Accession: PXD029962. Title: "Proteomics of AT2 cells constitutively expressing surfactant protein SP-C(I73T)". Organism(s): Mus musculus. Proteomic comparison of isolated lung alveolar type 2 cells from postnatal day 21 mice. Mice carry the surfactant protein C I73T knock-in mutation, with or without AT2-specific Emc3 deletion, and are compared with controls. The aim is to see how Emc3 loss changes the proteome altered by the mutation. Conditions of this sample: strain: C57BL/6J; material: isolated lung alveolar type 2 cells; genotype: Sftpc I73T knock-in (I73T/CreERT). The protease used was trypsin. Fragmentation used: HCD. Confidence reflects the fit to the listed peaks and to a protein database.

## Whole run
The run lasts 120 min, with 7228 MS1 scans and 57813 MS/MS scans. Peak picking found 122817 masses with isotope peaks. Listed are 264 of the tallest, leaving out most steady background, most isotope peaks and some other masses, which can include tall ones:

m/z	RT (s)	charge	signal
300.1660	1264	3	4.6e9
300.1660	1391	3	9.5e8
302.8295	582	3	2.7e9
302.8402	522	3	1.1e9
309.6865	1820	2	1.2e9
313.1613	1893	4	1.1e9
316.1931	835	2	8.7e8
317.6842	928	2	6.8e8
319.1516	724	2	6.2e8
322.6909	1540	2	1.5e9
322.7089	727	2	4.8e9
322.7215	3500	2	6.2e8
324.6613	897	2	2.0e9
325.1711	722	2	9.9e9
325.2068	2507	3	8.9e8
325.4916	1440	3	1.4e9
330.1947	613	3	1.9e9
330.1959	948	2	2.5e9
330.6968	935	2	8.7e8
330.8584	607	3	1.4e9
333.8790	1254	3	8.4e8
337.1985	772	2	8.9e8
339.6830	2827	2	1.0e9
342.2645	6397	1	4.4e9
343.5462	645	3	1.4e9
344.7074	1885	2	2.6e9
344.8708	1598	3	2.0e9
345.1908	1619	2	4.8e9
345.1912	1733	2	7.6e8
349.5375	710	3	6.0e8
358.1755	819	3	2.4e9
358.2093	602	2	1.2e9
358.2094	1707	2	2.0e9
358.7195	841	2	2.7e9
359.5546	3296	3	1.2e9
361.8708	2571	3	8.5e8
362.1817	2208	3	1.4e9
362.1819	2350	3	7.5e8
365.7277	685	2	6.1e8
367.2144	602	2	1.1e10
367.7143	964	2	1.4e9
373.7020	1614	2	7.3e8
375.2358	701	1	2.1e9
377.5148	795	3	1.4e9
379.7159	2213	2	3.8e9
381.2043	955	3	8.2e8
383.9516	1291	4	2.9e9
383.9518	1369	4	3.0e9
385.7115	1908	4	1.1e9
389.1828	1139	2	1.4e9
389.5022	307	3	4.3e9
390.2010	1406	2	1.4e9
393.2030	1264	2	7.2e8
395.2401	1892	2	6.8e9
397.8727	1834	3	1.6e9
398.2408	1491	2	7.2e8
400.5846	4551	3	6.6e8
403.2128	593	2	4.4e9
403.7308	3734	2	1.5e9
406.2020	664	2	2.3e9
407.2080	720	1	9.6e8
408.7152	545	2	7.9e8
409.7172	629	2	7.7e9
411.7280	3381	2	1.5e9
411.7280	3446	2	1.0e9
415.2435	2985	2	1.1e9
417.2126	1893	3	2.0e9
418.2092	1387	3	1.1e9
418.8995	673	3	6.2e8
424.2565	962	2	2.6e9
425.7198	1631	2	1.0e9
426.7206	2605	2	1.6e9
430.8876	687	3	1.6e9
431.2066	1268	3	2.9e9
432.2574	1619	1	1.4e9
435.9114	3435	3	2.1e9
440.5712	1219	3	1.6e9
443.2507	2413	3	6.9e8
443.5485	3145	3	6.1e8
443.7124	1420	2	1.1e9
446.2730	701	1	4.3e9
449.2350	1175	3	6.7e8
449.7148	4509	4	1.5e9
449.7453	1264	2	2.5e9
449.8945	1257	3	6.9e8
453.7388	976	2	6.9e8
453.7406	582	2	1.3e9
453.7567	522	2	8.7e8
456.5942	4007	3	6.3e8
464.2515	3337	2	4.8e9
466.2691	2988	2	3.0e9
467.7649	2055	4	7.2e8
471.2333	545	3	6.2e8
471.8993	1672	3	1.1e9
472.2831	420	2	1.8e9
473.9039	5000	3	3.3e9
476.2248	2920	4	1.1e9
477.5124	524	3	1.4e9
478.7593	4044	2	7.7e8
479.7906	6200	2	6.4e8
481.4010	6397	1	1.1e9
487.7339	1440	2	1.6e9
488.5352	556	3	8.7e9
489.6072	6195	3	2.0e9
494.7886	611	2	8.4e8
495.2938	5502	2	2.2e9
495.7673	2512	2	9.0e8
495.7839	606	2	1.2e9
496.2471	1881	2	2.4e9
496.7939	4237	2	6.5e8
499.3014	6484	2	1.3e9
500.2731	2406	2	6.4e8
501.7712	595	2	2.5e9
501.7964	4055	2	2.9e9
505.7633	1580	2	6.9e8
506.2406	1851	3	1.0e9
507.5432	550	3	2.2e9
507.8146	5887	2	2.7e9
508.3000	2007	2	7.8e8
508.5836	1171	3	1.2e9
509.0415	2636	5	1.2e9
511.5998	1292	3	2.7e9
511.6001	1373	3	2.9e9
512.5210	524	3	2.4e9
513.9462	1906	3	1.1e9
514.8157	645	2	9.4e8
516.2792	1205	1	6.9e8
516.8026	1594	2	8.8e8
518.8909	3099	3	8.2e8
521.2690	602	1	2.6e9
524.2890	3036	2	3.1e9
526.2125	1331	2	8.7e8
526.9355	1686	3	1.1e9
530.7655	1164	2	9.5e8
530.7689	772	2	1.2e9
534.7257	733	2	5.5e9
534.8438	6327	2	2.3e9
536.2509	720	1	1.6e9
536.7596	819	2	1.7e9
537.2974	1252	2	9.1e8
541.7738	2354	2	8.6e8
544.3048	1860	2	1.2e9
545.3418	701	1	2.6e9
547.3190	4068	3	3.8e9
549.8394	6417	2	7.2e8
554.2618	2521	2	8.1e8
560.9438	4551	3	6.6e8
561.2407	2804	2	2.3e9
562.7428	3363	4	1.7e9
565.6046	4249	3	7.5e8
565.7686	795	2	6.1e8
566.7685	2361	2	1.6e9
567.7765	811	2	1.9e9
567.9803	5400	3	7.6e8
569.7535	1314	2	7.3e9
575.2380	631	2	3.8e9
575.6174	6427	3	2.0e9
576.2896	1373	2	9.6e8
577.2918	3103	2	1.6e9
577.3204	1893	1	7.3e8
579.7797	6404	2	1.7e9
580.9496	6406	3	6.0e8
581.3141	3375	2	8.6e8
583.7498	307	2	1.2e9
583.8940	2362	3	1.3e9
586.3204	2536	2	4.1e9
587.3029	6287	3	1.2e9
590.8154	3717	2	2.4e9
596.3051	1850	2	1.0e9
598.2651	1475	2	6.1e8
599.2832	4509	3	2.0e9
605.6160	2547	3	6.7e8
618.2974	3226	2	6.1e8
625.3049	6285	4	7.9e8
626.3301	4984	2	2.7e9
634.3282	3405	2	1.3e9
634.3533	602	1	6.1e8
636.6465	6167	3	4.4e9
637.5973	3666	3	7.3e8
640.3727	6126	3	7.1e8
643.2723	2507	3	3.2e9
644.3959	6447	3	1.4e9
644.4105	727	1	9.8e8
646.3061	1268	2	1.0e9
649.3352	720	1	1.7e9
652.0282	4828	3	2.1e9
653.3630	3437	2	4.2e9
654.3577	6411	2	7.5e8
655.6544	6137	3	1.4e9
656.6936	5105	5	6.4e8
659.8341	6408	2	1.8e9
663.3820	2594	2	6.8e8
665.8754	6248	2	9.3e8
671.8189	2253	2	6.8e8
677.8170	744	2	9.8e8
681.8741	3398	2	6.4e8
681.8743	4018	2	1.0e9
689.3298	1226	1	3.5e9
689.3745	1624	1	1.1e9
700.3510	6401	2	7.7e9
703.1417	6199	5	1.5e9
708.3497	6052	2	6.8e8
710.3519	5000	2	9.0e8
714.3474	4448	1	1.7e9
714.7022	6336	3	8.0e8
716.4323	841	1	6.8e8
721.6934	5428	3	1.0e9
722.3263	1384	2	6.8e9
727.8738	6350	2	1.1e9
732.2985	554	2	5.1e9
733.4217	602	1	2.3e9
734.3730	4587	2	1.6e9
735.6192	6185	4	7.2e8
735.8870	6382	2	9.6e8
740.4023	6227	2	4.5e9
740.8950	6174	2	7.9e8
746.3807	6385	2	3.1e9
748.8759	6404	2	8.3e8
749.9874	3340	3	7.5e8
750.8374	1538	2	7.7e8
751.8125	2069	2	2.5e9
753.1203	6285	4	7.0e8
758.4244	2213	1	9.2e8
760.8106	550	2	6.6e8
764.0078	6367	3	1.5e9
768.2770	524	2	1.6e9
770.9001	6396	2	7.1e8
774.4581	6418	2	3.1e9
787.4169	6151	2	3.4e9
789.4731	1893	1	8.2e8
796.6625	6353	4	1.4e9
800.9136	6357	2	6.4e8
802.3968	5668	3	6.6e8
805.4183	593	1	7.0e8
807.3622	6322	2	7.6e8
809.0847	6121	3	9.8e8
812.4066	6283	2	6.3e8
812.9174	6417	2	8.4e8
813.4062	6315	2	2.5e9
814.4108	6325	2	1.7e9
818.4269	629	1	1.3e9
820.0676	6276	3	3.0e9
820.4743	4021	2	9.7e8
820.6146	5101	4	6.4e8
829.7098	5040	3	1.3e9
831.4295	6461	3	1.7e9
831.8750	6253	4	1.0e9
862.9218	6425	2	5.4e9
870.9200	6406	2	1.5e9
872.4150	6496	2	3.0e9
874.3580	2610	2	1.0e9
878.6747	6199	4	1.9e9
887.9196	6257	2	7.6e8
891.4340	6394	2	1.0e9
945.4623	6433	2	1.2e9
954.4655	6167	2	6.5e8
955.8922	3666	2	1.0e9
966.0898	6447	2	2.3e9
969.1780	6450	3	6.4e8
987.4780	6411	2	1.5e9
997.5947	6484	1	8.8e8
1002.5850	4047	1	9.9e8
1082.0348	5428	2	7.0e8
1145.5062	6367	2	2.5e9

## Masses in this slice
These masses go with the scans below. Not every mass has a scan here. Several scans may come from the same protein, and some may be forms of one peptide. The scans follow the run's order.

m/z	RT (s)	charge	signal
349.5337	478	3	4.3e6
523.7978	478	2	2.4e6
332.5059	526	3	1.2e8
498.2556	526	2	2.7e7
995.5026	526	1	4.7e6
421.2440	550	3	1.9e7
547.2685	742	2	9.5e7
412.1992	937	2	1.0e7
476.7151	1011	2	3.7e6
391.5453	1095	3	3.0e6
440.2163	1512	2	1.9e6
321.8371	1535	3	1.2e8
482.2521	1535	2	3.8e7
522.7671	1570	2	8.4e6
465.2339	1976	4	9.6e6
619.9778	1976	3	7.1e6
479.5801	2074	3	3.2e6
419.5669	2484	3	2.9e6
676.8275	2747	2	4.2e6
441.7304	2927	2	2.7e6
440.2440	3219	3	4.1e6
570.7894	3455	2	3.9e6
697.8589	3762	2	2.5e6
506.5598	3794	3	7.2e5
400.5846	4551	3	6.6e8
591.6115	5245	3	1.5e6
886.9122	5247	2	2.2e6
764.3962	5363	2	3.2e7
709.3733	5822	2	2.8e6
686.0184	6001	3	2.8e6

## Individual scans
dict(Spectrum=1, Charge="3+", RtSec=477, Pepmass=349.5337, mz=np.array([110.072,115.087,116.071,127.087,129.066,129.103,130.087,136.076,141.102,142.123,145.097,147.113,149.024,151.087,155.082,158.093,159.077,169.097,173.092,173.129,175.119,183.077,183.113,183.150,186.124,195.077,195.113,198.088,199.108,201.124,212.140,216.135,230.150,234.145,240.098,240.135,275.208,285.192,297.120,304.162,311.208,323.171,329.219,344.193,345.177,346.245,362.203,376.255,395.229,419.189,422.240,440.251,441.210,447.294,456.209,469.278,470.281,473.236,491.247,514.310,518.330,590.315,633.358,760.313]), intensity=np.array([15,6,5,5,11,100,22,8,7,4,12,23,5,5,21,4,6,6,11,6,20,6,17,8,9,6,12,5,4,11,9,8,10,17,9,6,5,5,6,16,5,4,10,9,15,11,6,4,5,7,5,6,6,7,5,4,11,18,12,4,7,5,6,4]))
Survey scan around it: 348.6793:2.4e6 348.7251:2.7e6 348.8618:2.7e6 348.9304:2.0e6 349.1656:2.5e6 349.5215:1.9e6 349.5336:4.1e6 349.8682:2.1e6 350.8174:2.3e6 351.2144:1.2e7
Annotated peaks:
y1-H2O 129.103
y1-NH3 130.087
y1 147.113
y3-NH3 2+ 173.092
b2-H2O 212.140
y2-H2O 216.135
b2 230.150
y2 234.145
b3-H2O 311.208
b3 329.219
y3-H2O 344.193
y3-NH3 345.177
y3 362.203
b4-NH3 440.251
y4-H2O 473.236
y4 491.247
y5 590.315
Leading candidate: KTVQVEQSK (99%)
Protein: Septin-7 (Septin7, O55131)

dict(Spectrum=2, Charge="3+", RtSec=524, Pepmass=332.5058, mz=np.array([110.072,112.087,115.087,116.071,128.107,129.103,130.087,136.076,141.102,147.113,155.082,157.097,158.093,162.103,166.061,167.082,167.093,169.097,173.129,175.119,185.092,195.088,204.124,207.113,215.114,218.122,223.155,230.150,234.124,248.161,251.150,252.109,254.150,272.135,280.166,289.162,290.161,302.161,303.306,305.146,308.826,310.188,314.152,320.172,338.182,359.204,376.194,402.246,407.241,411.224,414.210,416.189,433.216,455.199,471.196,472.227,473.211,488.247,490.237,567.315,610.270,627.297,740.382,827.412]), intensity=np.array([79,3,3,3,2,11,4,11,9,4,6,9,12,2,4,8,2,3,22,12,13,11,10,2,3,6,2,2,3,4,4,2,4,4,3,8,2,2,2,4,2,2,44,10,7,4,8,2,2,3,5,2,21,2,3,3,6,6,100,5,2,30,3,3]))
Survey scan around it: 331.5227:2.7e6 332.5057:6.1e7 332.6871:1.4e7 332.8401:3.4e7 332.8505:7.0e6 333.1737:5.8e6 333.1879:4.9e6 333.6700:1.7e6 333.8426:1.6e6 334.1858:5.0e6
Annotated peaks:
H immonium 110.072
R-NH3 immonium 112.087
a2 141.102
PS-CO internal 157.097
y1-NH3 158.093
PS-H2O internal 167.082
HG-CO internal 167.093
b2 169.097
y1 175.119
PS internal 185.092
HG internal 195.088
y2-NH3 215.114
IH-CO internal 223.155
IH internal 251.150
HGG internal 252.109
y3-NH3 272.135
y3 289.162
y7-H2O 2+ 305.146
y10 3+ 308.826
y7 2+ 314.152
SIH-H2O internal 320.172
SIH internal 338.182
y4 376.194
y9 2+ 414.210
y5-NH3 416.189
y5 433.216
y6-H2O 472.227
y6-NH3 473.211
y6 490.237
y7-NH3 610.270
y7 627.297
y8 740.382
y9 827.412
Leading candidate: APSIHGGSGGR (99%)
Protein: Keratin, type I cytoskeletal 19 (Krt19, P19001) (or a close relative)

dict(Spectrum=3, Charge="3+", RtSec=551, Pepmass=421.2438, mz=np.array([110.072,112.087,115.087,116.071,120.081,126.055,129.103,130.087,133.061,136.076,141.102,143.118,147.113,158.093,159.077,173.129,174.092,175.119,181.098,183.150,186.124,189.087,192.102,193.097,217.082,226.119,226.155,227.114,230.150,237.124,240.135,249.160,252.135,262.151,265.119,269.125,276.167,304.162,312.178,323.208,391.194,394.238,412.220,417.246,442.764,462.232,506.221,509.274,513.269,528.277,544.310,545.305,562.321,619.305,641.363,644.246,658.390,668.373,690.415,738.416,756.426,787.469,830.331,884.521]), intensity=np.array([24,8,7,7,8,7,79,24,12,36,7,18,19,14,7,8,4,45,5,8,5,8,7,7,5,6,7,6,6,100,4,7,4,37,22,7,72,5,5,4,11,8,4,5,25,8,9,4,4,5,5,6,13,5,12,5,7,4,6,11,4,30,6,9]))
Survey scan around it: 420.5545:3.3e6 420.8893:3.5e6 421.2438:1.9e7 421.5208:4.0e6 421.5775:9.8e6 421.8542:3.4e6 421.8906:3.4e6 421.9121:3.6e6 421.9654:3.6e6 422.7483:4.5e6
Annotated peaks:
y1-H2O 129.103
y1-NH3 130.087
Y immonium 136.076
y1 147.113
a2 237.124
b2 265.119
PPK internal 323.208
y7 2+ 394.238
PKGE internal 412.220
y8 2+ 442.764
PPKGE internal 509.274
PKGET internal 513.269
y5-H2O 544.310
y5 562.321
PKGETK internal 641.363
y6 690.415
y7 787.469
y8 884.521
Leading candidate: TYIPPKGETKK (99%)
Protein: High mobility group protein B1 (Hmgb1, P63158)

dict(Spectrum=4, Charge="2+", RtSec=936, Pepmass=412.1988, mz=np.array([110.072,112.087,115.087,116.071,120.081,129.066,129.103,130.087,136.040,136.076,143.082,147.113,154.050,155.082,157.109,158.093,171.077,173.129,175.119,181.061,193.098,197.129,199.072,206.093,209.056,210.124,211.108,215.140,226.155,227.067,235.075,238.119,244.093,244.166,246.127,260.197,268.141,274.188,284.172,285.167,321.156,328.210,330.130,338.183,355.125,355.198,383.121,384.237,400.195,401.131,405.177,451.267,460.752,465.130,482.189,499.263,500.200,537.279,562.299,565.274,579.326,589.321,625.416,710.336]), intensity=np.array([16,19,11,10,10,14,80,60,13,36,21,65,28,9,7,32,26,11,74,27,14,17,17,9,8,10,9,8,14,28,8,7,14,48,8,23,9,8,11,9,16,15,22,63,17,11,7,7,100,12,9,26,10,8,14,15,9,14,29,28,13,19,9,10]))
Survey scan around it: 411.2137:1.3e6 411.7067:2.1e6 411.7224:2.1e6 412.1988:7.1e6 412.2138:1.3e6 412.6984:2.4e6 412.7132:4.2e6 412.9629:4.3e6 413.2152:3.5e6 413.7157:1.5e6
Annotated peaks:
y1-H2O 129.103
y1-NH3 130.087
y1 147.113
b2-CH4SO 171.077
b2 235.075
y2 260.197
b4-CH4SO 401.131
b4 465.130
b5-CH4SO 500.200
y5 589.321
Leading candidate: SM[+15.9949]DDVIK (90%)
Protein: Aldehyde dehydrogenase, cytosolic 1 (Aldh1a7, O35945)

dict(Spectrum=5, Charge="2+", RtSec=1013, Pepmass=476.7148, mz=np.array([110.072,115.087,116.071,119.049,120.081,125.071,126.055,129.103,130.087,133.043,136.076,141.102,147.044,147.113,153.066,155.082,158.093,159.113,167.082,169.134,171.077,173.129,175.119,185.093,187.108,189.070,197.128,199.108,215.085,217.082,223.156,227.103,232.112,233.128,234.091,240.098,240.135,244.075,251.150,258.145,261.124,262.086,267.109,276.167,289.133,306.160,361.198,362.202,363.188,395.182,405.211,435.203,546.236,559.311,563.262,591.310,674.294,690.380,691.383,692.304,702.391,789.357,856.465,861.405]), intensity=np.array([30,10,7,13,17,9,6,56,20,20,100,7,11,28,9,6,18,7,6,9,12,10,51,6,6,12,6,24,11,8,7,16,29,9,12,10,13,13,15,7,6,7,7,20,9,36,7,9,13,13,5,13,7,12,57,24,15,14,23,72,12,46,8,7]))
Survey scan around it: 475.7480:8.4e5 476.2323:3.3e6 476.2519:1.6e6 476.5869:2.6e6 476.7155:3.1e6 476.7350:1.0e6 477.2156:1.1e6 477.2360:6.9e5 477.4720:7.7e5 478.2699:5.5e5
Annotated peaks:
Y immonium 136.076
y1-NH3 158.093
y1 175.119
PE-CO internal 199.108
PE internal 227.103
a2 233.128
b2 261.124
y2-NH3 289.133
y2 306.160
y6 2+ 395.182
y3 435.203
y4-NH3 546.236
y4 563.262
y5-H2O 674.294
y5 692.304
y6 789.357
Leading candidate: YPEQEMR (99%)
Protein: Iodotyrosine deiodinase 1 (Iyd, Q9DCX8)

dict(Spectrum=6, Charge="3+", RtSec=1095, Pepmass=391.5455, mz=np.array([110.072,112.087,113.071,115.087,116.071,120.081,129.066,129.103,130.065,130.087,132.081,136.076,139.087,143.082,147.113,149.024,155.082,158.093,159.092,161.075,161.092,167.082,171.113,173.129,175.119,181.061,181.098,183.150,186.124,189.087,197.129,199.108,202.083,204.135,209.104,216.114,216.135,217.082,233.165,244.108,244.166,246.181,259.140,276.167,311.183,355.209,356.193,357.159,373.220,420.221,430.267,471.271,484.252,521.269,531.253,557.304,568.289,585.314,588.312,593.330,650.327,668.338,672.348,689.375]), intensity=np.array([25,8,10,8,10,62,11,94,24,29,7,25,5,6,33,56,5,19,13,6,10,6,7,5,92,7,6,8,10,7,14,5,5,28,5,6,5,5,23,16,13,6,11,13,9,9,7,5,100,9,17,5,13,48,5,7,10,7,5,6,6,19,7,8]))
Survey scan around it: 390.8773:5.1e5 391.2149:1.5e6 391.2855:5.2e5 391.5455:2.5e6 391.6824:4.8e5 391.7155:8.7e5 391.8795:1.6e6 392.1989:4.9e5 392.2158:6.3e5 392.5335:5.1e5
Annotated peaks:
R-NH3 immonium 112.087
y1-NH3 158.093
W immonium 159.092
y1 175.119
y2-NH3 259.140
y2 276.167
y3-H2O 355.209
y3-NH3 356.193
y3 373.220
b4 471.271
y4-NH3 484.252
b5-NH3 568.289
b5 585.314
y5 588.312
b6 672.348
Leading candidate: KVGWNSQPTR (99%)
Protein: Isobutyryl-CoA dehydrogenase, mitochondrial (Acad8, Q9D7B6)

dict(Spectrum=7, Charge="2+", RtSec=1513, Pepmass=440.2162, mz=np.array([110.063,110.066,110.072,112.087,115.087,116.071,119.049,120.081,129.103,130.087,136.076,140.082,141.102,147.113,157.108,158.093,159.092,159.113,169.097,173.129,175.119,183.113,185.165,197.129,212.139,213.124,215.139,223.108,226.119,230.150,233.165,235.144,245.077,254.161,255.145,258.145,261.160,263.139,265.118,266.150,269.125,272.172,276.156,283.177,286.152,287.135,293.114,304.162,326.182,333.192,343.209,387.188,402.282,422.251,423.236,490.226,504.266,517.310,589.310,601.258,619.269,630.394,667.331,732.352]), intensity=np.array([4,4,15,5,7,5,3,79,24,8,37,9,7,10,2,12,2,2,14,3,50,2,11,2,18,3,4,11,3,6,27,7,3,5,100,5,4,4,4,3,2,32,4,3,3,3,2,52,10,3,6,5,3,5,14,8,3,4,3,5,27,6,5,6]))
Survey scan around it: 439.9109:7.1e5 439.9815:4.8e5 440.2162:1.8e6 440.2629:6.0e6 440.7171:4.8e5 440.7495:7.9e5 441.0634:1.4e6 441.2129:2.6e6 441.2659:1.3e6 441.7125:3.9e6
Annotated peaks:
R-NH3 immonium 112.087
F immonium 120.081
y1-H2O 157.108
y1-NH3 158.093
y1 175.119
a2 233.165
b2 261.160
y2-H2O 286.152
y2-NH3 287.135
y2 304.162
y4 490.226
y5-H2O 601.258
y5 619.269
y6 732.352
Leading candidate: FLEADER (99%)
Protein: Geranylgeranyl transferase type-2 subunit alpha (Rabggta, Q9JHK4)

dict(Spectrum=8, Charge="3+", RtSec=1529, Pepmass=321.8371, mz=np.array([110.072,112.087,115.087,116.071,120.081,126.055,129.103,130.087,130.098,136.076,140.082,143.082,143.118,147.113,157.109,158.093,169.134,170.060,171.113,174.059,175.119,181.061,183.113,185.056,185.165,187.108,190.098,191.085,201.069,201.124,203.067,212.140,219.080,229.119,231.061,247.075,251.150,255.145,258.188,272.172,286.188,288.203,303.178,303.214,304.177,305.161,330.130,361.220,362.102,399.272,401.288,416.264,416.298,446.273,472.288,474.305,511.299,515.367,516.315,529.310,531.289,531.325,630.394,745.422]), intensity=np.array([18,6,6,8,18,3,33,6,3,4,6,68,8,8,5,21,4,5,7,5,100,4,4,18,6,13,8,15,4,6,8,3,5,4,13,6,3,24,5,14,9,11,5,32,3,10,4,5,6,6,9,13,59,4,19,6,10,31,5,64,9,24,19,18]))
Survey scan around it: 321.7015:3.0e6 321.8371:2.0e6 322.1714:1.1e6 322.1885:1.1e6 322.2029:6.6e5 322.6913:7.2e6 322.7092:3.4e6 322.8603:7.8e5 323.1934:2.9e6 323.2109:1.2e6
Annotated peaks:
R-NH3 immonium 112.087
y1-H2O 157.109
y1-NH3 158.093
y1 175.119
a2 191.085
b2-H2O 201.069
b2 219.080
y4 2+ 258.188
y2-NH3 286.188
y2 303.214
DDV internal 330.130
MDD internal 362.102
y3-NH3 399.272
y3 416.298
y4 515.367
y5 630.394
y6 745.422
Leading candidate: SMDDVIKR (99%)
Protein: Aldehyde dehydrogenase, cytosolic 1 (Aldh1a7, O35945)

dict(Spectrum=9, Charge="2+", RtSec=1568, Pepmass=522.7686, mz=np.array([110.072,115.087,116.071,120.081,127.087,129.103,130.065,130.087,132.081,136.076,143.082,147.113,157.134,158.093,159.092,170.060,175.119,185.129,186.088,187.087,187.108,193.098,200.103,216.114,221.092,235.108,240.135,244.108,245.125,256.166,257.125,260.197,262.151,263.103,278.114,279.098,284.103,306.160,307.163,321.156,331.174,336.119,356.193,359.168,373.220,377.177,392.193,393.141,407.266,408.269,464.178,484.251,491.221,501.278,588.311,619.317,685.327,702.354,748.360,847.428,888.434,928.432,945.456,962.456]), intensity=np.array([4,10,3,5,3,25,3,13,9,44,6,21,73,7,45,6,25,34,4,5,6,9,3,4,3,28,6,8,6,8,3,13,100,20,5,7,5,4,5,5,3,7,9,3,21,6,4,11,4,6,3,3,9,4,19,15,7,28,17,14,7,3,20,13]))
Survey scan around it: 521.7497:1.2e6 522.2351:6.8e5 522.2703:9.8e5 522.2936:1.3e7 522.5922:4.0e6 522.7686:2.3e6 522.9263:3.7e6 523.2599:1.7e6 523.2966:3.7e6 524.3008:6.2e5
Compared with scan 6, this peptide measures about 128.09 Da lighter. The peaks in common include that scan's y1, y3 and y5.
Annotated peaks:
a2 129.103
y1-NH3 158.093
W immonium 159.092
y1 175.119
y3-NH3 356.193
y3 373.220
y4-NH3 484.251
y4 501.278
y5 588.311
y6-NH3 685.327
y6 702.354
y7 888.434
y8-NH3 928.432
y8 945.456
Leading candidate: VGWNSQPTR (99%)
Protein: Isobutyryl-CoA dehydrogenase, mitochondrial (Acad8, Q9D7B6)

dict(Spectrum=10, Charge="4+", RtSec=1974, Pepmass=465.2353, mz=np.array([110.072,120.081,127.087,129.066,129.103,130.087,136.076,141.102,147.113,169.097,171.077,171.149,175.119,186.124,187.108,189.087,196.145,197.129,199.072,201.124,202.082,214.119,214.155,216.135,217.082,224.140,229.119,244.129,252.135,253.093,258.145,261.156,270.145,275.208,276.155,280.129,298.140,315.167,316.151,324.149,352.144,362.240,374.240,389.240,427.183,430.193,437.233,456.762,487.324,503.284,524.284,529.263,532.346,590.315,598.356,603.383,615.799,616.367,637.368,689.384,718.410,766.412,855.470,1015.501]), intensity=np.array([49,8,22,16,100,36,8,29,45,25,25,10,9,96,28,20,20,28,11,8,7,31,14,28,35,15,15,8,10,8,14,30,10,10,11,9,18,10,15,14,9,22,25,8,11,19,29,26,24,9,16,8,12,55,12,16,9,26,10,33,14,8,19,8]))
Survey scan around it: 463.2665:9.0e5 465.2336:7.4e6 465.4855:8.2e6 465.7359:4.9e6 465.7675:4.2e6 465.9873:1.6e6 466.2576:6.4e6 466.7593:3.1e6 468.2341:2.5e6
Annotated peaks:
H immonium 110.072
y1-H2O 129.103
y1-NH3 130.087
y1 147.113
a2 186.124
b2 214.119
GIS internal 258.145
y2 275.208
b3-NH3 298.140
b3 315.167
VTD internal 316.151
y3 362.240
b4 430.193
b5 529.263
y5 532.346
y6 603.383
y11 2+ 615.799
y7 718.410
y8 855.470
y9 1015.501
Leading candidate: NVTDVVNTC[+57.0215]HDAGISKK (99%)
Protein: RNA-splicing ligase RtcB homolog (Rtcb, Q99LF4)

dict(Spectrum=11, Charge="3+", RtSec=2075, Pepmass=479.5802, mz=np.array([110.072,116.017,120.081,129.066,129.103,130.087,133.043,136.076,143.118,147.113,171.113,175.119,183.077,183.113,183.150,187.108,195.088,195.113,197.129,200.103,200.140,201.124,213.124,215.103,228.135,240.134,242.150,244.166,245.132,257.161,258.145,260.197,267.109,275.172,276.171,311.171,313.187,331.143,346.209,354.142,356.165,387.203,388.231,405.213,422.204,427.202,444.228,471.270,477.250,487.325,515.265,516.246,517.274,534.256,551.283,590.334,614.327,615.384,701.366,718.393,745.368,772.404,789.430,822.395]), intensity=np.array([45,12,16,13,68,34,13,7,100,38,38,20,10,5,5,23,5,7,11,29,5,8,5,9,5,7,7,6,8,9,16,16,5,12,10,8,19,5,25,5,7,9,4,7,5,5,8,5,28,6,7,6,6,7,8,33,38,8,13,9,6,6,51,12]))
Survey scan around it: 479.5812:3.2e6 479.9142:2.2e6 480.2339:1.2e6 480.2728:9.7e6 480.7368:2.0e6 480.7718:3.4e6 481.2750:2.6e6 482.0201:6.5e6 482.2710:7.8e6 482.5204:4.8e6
Annotated peaks:
F immonium 120.081
y1-H2O 129.103
y1-NH3 130.087
C(cam) immonium 133.043
y1 147.113
y4 2+ 244.166
y2 260.197
b2 276.171
b3-H2O 387.203
b3 405.213
y4 487.325
b4-H2O 516.246
b4 534.256
y5 615.384
Leading candidate: KFEEC[+57.0215]QQNIIK (99%)
Protein: E3 SUMO-protein ligase RanBP2 (Ranbp2, Q9ERU9)

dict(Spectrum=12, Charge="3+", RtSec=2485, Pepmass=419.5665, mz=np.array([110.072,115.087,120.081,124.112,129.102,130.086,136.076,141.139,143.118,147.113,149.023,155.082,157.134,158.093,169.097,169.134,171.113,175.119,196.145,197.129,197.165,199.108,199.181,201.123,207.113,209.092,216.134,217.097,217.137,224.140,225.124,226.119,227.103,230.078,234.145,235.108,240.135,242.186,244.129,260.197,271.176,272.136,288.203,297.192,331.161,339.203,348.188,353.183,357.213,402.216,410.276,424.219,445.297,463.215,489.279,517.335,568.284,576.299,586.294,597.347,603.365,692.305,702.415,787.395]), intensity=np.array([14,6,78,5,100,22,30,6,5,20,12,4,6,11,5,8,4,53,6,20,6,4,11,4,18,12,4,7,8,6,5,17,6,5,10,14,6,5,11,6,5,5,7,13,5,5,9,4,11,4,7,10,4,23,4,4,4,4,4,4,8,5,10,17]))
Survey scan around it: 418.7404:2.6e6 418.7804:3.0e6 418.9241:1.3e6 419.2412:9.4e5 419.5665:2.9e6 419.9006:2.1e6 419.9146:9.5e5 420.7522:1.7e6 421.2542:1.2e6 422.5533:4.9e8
Annotated peaks:
y1-H2O 129.102
y1-NH3 130.086
y1 147.113
a2 216.134
b2-H2O 226.119
b2-NH3 227.103
y2 234.145
b2 244.129
y3-NH3 331.161
b3-H2O 339.203
y3 348.188
b3 357.213
y4 463.215
y5 576.299
y8 787.395
Leading candidate: DKILGAT[-18.0106]IDNSK (85%); alternatively something else (15%)
Protein: Keratin, type I cytoskeletal 19 (Krt19, P19001) (or a close relative)

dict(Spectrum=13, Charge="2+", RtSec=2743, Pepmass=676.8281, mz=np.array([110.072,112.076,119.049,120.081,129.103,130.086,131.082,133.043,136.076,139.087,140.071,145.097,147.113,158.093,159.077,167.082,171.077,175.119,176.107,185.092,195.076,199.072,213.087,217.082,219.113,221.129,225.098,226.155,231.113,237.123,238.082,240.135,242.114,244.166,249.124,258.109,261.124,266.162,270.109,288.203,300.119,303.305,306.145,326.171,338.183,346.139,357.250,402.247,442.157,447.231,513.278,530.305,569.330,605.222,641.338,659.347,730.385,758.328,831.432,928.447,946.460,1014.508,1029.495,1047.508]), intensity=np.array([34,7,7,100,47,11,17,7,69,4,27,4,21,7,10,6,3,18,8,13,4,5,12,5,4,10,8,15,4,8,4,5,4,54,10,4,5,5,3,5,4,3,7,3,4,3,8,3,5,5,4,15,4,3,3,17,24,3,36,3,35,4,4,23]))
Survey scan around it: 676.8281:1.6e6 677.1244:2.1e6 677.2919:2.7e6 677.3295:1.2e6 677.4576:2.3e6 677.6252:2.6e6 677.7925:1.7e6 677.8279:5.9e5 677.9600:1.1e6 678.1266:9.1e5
Annotated peaks:
F immonium 120.081
a2 131.082
y1-NH3 158.093
b2 159.077
y1 175.119
TD-H2O internal 199.072
TD internal 217.082
AF internal 219.113
FT-CO internal 221.129
FT-H2O internal 231.113
FT internal 249.124
EQ internal 258.109
y2 288.203
b3 306.145
y3 402.247
y4-NH3 513.278
y4 530.305
y5-H2O 641.338
y5 659.347
y6 730.385
y7 831.432
y8-H2O 928.447
y8 946.460
y9-H2O 1029.495
y9 1047.508
Leading candidate: SAFTDTAEQNIR (99%)
Protein: Sorting nexin-7 (Snx7, Q9CY18)

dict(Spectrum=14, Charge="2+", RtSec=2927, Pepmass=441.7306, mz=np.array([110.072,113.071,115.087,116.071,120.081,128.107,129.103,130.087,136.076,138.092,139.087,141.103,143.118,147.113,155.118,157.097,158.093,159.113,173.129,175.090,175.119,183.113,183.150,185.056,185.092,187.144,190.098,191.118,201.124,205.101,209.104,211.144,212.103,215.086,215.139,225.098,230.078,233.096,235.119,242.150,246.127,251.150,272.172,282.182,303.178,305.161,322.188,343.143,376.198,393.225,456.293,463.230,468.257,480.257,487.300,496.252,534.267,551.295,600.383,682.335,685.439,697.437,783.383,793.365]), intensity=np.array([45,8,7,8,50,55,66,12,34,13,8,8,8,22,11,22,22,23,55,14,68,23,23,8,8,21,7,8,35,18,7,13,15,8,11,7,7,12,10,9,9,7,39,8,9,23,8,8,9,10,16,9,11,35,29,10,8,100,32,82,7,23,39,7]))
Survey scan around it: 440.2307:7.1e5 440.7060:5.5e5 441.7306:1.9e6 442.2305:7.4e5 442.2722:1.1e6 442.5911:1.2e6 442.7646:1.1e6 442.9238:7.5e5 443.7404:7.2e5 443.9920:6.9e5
Annotated peaks:
F immonium 120.081
y1-NH3 158.093
a2 173.129
y1 175.119
b2-H2O 183.113
b2 201.124
TM-CO internal 205.101
TM-H2O internal 215.086
TM internal 233.096
y2-NH3 305.161
y2 322.188
y3-NH3 376.198
y3 393.225
y4-NH3 463.230
y4 480.257
y5-NH3 534.267
y5 551.295
y6 682.335
y7 783.383
Leading candidate: VTMASAFR (99%)
Protein: FSD1-like protein (Fsd1l, Q8BYN5)

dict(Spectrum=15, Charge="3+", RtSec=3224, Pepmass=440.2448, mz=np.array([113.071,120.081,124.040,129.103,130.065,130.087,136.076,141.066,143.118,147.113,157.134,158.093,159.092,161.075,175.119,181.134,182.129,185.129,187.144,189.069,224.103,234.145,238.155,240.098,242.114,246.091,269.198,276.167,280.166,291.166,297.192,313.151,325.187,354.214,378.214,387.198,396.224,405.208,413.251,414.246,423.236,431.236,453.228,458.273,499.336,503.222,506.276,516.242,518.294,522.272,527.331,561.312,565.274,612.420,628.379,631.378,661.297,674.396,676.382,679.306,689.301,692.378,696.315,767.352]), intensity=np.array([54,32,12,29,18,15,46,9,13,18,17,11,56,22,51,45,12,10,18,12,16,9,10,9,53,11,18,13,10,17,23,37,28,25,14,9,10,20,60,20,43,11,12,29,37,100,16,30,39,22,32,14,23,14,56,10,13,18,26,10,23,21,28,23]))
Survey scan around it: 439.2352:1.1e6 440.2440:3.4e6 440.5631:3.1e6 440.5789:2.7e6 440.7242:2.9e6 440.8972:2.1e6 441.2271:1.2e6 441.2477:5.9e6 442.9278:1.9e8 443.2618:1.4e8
Annotated peaks:
Y immonium 136.076
y1-NH3 158.093
y1 175.119
y2 276.167
y3-H2O 387.198
y3 405.208
b4 414.246
a5 499.336
y4 516.242
b5 527.331
y5-H2O 661.297
y5 679.306
Leading candidate: RISGLIYE[-18.0106]ETR (85%); alternatively RISGLIYEE[-18.0106]TR (5%)
Protein: Histone H4 (H4c1, P62806)

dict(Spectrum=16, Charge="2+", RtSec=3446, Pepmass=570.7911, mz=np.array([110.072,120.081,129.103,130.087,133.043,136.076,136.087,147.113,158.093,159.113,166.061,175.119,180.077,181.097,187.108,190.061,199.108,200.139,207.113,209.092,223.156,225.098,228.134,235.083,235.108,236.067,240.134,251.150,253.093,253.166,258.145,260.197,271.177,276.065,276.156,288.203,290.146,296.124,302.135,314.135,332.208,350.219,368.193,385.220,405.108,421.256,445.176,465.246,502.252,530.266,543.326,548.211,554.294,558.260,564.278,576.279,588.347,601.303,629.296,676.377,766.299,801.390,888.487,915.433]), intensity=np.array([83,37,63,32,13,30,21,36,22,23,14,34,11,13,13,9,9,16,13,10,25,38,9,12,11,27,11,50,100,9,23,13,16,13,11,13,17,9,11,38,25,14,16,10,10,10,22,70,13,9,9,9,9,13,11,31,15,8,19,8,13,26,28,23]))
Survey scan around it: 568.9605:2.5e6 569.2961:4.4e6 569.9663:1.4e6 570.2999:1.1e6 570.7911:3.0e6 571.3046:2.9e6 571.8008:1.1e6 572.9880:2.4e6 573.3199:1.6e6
Annotated peaks:
H immonium 110.072
y1-H2O 129.103
y1-NH3 130.087
y1 147.113
a2 225.098
b2-H2O 235.083
b2 253.093
y2 260.197
PTD-H2O internal 296.124
PTD internal 314.135
PTDM internal 445.176
b5-H2O 548.211
PTDML internal 558.260
PTDMLA internal 629.296
y8 888.487
Leading candidate: DHPTDMLALK (90%)
Protein: Tetratricopeptide repeat protein 38 (Ttc38, A3KMP2)

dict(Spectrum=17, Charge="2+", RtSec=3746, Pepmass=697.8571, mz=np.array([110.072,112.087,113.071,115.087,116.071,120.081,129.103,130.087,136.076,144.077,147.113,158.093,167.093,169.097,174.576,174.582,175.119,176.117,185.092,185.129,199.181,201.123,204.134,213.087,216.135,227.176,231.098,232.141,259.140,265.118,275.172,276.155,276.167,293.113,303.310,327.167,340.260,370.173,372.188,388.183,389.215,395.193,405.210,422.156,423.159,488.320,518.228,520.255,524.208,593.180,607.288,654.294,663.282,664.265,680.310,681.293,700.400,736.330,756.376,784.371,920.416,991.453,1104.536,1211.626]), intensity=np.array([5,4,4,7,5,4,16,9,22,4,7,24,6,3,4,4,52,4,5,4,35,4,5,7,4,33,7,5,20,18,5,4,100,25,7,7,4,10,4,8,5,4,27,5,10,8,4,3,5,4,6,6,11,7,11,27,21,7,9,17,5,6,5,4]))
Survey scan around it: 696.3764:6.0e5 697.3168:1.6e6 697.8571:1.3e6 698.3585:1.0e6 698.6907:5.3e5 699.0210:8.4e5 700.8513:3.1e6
Annotated peaks:
y1-H2O 129.103
y1-NH3 130.087
y1 147.113
a2 199.181
y2 204.134
b2 227.176
y3 275.172
b3 340.260
y4-NH3 372.188
y4 389.215
y5 520.255
y6 607.288
y7 736.330
y9-CH4SO 920.416
y10-CH4SO 991.453
y11-CH4SO 1104.536
Leading candidate: LLLATM[+15.9949]ESMNAGK (99%)
Protein: Aldehyde dehydrogenase, cytosolic 1 (Aldh1a7, O35945)

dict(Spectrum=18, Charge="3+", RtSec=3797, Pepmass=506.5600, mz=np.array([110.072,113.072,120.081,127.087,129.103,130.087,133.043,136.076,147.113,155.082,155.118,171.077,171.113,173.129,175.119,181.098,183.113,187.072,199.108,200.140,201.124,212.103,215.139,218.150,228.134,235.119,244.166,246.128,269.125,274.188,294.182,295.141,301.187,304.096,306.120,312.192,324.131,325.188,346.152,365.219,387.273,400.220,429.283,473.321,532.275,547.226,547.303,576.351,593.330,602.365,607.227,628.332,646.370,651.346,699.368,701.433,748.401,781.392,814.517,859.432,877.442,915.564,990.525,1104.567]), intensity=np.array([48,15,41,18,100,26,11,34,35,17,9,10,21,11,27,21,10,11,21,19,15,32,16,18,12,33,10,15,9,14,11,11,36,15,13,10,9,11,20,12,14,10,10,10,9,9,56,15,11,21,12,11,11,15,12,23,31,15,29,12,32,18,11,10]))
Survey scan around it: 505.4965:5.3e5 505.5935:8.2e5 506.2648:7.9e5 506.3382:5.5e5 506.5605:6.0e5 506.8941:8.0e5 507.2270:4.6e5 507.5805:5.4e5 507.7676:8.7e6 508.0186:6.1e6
Annotated peaks:
H immonium 110.072
C(cam) immonium 133.043
y1 175.119
b2 187.072
y2 274.188
b3-H2O 306.120
b3 324.131
y3 387.273
y4 547.303
b5-H2O 607.227
y5 646.370
Leading candidate: EGHWDC[+57.0215]SVC[+57.0215]LVR (99%)
Protein: E3 SUMO-protein ligase RanBP2 (Ranbp2, Q9ERU9)

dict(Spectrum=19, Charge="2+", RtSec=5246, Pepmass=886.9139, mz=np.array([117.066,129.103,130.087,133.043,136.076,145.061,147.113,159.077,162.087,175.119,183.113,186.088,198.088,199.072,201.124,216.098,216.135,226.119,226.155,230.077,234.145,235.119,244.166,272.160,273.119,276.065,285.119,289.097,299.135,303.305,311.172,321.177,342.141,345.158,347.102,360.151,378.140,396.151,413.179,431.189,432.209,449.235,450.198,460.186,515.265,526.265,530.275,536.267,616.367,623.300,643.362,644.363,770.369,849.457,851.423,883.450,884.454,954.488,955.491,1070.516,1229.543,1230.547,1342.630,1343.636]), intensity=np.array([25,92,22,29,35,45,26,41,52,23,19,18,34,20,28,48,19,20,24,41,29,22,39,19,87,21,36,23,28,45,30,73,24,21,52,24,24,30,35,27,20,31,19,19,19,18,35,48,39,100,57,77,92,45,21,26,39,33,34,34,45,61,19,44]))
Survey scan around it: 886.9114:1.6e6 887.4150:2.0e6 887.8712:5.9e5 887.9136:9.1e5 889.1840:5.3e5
Annotated peaks:
a2 117.066
y1-H2O 129.103
y1-NH3 130.087
C(cam) immonium 133.043
b2 145.061
y1 147.113
y2-H2O 216.135
y2 234.145
SAL internal 272.160
b3 273.119
y3 321.177
b4-H2O 342.141
ALC[+57.0215] internal 345.158
C[+57.0215]DA internal 347.102
b4 360.151
b5-H2O 413.179
b5 431.189
y4-NH3 432.209
y4 449.235
FSSQ internal 450.198
ALC[+57.0215]D internal 460.186
b6-H2O 526.265
y5 536.267
y6 623.300
y7 770.369
y8 883.450
y9 954.488
y9 isotope 955.491
y11 1229.543
y11 isotope 1230.547
y12 1342.630
Leading candidate: SGQSALC[+57.0215]DALFSSQSSK (99%)
Protein: E3 SUMO-protein ligase RanBP2 (Ranbp2, Q9ERU9)

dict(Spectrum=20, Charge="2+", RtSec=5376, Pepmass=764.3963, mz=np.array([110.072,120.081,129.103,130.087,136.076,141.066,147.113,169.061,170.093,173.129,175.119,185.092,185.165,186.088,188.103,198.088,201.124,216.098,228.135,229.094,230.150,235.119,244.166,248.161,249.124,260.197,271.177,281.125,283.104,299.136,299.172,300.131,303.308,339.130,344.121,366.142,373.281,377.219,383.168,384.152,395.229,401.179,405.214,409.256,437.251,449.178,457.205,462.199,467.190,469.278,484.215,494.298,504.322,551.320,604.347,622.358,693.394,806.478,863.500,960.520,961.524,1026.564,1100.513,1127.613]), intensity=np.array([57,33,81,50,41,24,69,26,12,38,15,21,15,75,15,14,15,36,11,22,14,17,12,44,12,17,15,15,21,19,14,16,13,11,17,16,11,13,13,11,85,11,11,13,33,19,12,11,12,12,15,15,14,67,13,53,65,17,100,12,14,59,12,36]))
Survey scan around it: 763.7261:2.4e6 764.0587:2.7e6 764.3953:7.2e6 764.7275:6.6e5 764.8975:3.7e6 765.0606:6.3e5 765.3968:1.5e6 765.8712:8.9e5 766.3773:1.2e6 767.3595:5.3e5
Annotated peaks:
F immonium 120.081
y1-H2O 129.103
y1-NH3 130.087
Y immonium 136.076
y1 147.113
b2-NH3 169.061
b2 186.088
NT-CO internal 188.103
NT-H2O internal 198.088
NT internal 216.098
AGV internal 228.135
NN internal 229.094
y2-H2O 230.150
y2 248.161
FT internal 249.124
b3-NH3 283.104
AAGV internal 299.172
b3 300.131
y3-H2O 377.219
b4-H2O 383.168
b4-NH3 384.152
y3 395.229
b4 401.179
YGLA internal 405.214
b5-H2O 484.215
y4 494.298
y5 551.320
y6-H2O 604.347
y6 622.358
y7 693.394
y8 806.478
y9 863.500
y10 1026.564
y11 1127.613
Leading candidate: ANNTTYGLAAGVFTK (99%)
Protein: Aldehyde dehydrogenase, cytosolic 1 (Aldh1a7, O35945)

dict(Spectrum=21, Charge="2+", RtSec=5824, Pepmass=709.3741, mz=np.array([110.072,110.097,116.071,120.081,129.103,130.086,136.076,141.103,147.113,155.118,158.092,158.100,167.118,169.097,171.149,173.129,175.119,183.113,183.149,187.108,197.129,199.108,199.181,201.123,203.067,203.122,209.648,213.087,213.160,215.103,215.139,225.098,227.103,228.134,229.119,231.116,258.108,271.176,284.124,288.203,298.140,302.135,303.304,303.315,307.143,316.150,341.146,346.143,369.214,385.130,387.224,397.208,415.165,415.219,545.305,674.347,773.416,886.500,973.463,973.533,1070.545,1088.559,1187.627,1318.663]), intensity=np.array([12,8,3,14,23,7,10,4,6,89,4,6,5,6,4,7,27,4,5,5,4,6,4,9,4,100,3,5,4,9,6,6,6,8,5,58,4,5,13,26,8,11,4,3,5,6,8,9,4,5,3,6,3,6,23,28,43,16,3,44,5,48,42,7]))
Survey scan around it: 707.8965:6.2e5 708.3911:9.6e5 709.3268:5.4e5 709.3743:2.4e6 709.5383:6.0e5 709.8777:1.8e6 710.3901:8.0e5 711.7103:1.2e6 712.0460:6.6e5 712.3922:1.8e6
Annotated peaks:
y1-NH3 158.092
SL-CO internal 173.129
y1 175.119
SL-H2O internal 183.113
VD-CO internal 187.108
SL internal 201.123
DS internal 203.067
a2 203.122
LV internal 213.160
VD internal 215.103
VE internal 229.119
b2 231.116
EQ internal 258.108
y2-NH3 271.176
VDS-H2O internal 284.124
y2 288.203
DSL-H2O internal 298.140
VDS internal 302.135
DSL internal 316.150
MVD internal 346.143
VDSL internal 415.219
y4 545.305
y5 674.347
y6 773.416
y7 886.500
y8 973.533
y9-H2O 1070.545
y9 1088.559
y10 1187.627
y11 1318.663
Leading candidate: VMVDSLVEQEIR (99%)
Protein: Nuclear pore complex protein Nup107 (Nup107, Q8BH74)

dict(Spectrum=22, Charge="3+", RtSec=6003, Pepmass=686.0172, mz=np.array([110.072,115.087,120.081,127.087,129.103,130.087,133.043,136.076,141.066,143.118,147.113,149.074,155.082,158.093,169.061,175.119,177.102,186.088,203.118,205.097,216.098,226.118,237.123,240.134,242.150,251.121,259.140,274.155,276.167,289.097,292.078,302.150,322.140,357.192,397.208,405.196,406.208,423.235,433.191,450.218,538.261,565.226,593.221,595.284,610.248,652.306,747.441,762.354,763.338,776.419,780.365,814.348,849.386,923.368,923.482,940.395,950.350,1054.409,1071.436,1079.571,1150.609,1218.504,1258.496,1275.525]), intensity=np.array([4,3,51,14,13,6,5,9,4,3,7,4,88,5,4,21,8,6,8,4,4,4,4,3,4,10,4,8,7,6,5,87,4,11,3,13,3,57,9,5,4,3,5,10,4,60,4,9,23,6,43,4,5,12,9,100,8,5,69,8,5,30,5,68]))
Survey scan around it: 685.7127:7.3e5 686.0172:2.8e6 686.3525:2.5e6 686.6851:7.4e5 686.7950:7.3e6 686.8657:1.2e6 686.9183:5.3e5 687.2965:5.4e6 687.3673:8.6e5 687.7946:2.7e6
Annotated peaks:
F immonium 120.081
y1-H2O 129.103
y1-NH3 130.087
Y immonium 136.076
y1 147.113
a2 158.093
b2-NH3 169.061
b2 186.088
y6 776.419
y7 923.482
y9 1079.571
y10 1150.609
Leading candidate: ANNTTYGLAAGVFTK[+57.0215]DLDK (35%); alternatively something else (65%)
Protein: Aldehyde dehydrogenase, cytosolic 1 (Aldh1a7, O35945), if the peptide is right

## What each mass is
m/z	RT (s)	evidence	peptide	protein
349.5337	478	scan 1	KTVQVEQSK	Septin7
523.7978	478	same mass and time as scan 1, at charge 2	KTVQVEQSK	Septin7
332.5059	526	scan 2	APSIHGGSGGR	Krt19 (or a close relative)
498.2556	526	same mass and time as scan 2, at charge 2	APSIHGGSGGR	Krt19 (or a close relative)
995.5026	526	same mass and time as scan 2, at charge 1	APSIHGGSGGR	Krt19 (or a close relative)
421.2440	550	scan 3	TYIPPKGETKK	Hmgb1
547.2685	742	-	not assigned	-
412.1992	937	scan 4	SM[+15.9949]DDVIK	Aldh1a7
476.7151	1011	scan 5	YPEQEMR	Iyd
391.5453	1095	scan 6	KVGWNSQPTR	Acad8
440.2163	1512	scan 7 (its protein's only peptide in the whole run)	FLEADER	Rabggta (rests on one peptide)
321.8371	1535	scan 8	SMDDVIKR	Aldh1a7
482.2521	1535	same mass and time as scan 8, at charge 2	SMDDVIKR	Aldh1a7
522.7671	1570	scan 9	VGWNSQPTR	Acad8
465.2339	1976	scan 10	NVTDVVNTC[+57.0215]HDAGISKK	Rtcb
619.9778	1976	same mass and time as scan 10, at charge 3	NVTDVVNTC[+57.0215]HDAGISKK	Rtcb
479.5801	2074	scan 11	KFEEC[+57.0215]QQNIIK	Ranbp2
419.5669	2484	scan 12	DKILGAT[-18.0106]IDNSK	Krt19 (or a close relative)
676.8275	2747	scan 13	SAFTDTAEQNIR	Snx7
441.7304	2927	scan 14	VTMASAFR	Fsd1l
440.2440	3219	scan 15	RISGLIYE[-18.0106]ETR (site uncertain)	H4c1
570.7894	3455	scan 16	DHPTDMLALK	Ttc38
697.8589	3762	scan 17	LLLATM[+15.9949]ESMNAGK	Aldh1a7
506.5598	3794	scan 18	EGHWDC[+57.0215]SVC[+57.0215]LVR	Ranbp2
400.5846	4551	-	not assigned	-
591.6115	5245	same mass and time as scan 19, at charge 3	SGQSALC[+57.0215]DALFSSQSSK	Ranbp2
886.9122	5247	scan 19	SGQSALC[+57.0215]DALFSSQSSK	Ranbp2
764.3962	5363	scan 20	ANNTTYGLAAGVFTK	Aldh1a7
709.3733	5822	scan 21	VMVDSLVEQEIR	Nup107
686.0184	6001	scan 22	ANNTTYGLAAGVFTK[+57.0215]DLDK (only a guess)	Aldh1a7, if the peptide is right

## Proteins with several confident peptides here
- Scans 2 and 12: 2 peptides of Keratin, type I cytoskeletal 19 (Krt19, P19001). These scans cover residues 33-43 and 142-153 of its 403 residues.
- Scans 4, 8, 17 and 20: 4 peptides of Aldehyde dehydrogenase, cytosolic 1 (Aldh1a7, O35945). These scans cover residues 101-113 and 413-435 of its 501 residues. Scan 22 may belong here too.
- Scans 6 and 9: 2 peptides of Isobutyryl-CoA dehydrogenase, mitochondrial (Acad8, Q9D7B6). These scans cover residues 233-242 of its 413 residues.
- Scans 11, 18 and 19: 3 peptides of E3 SUMO-protein ligase RanBP2 (Ranbp2, Q9ERU9). These scans cover residues 380-396, 1411-1422 and 2865-2875 of its 3053 residues.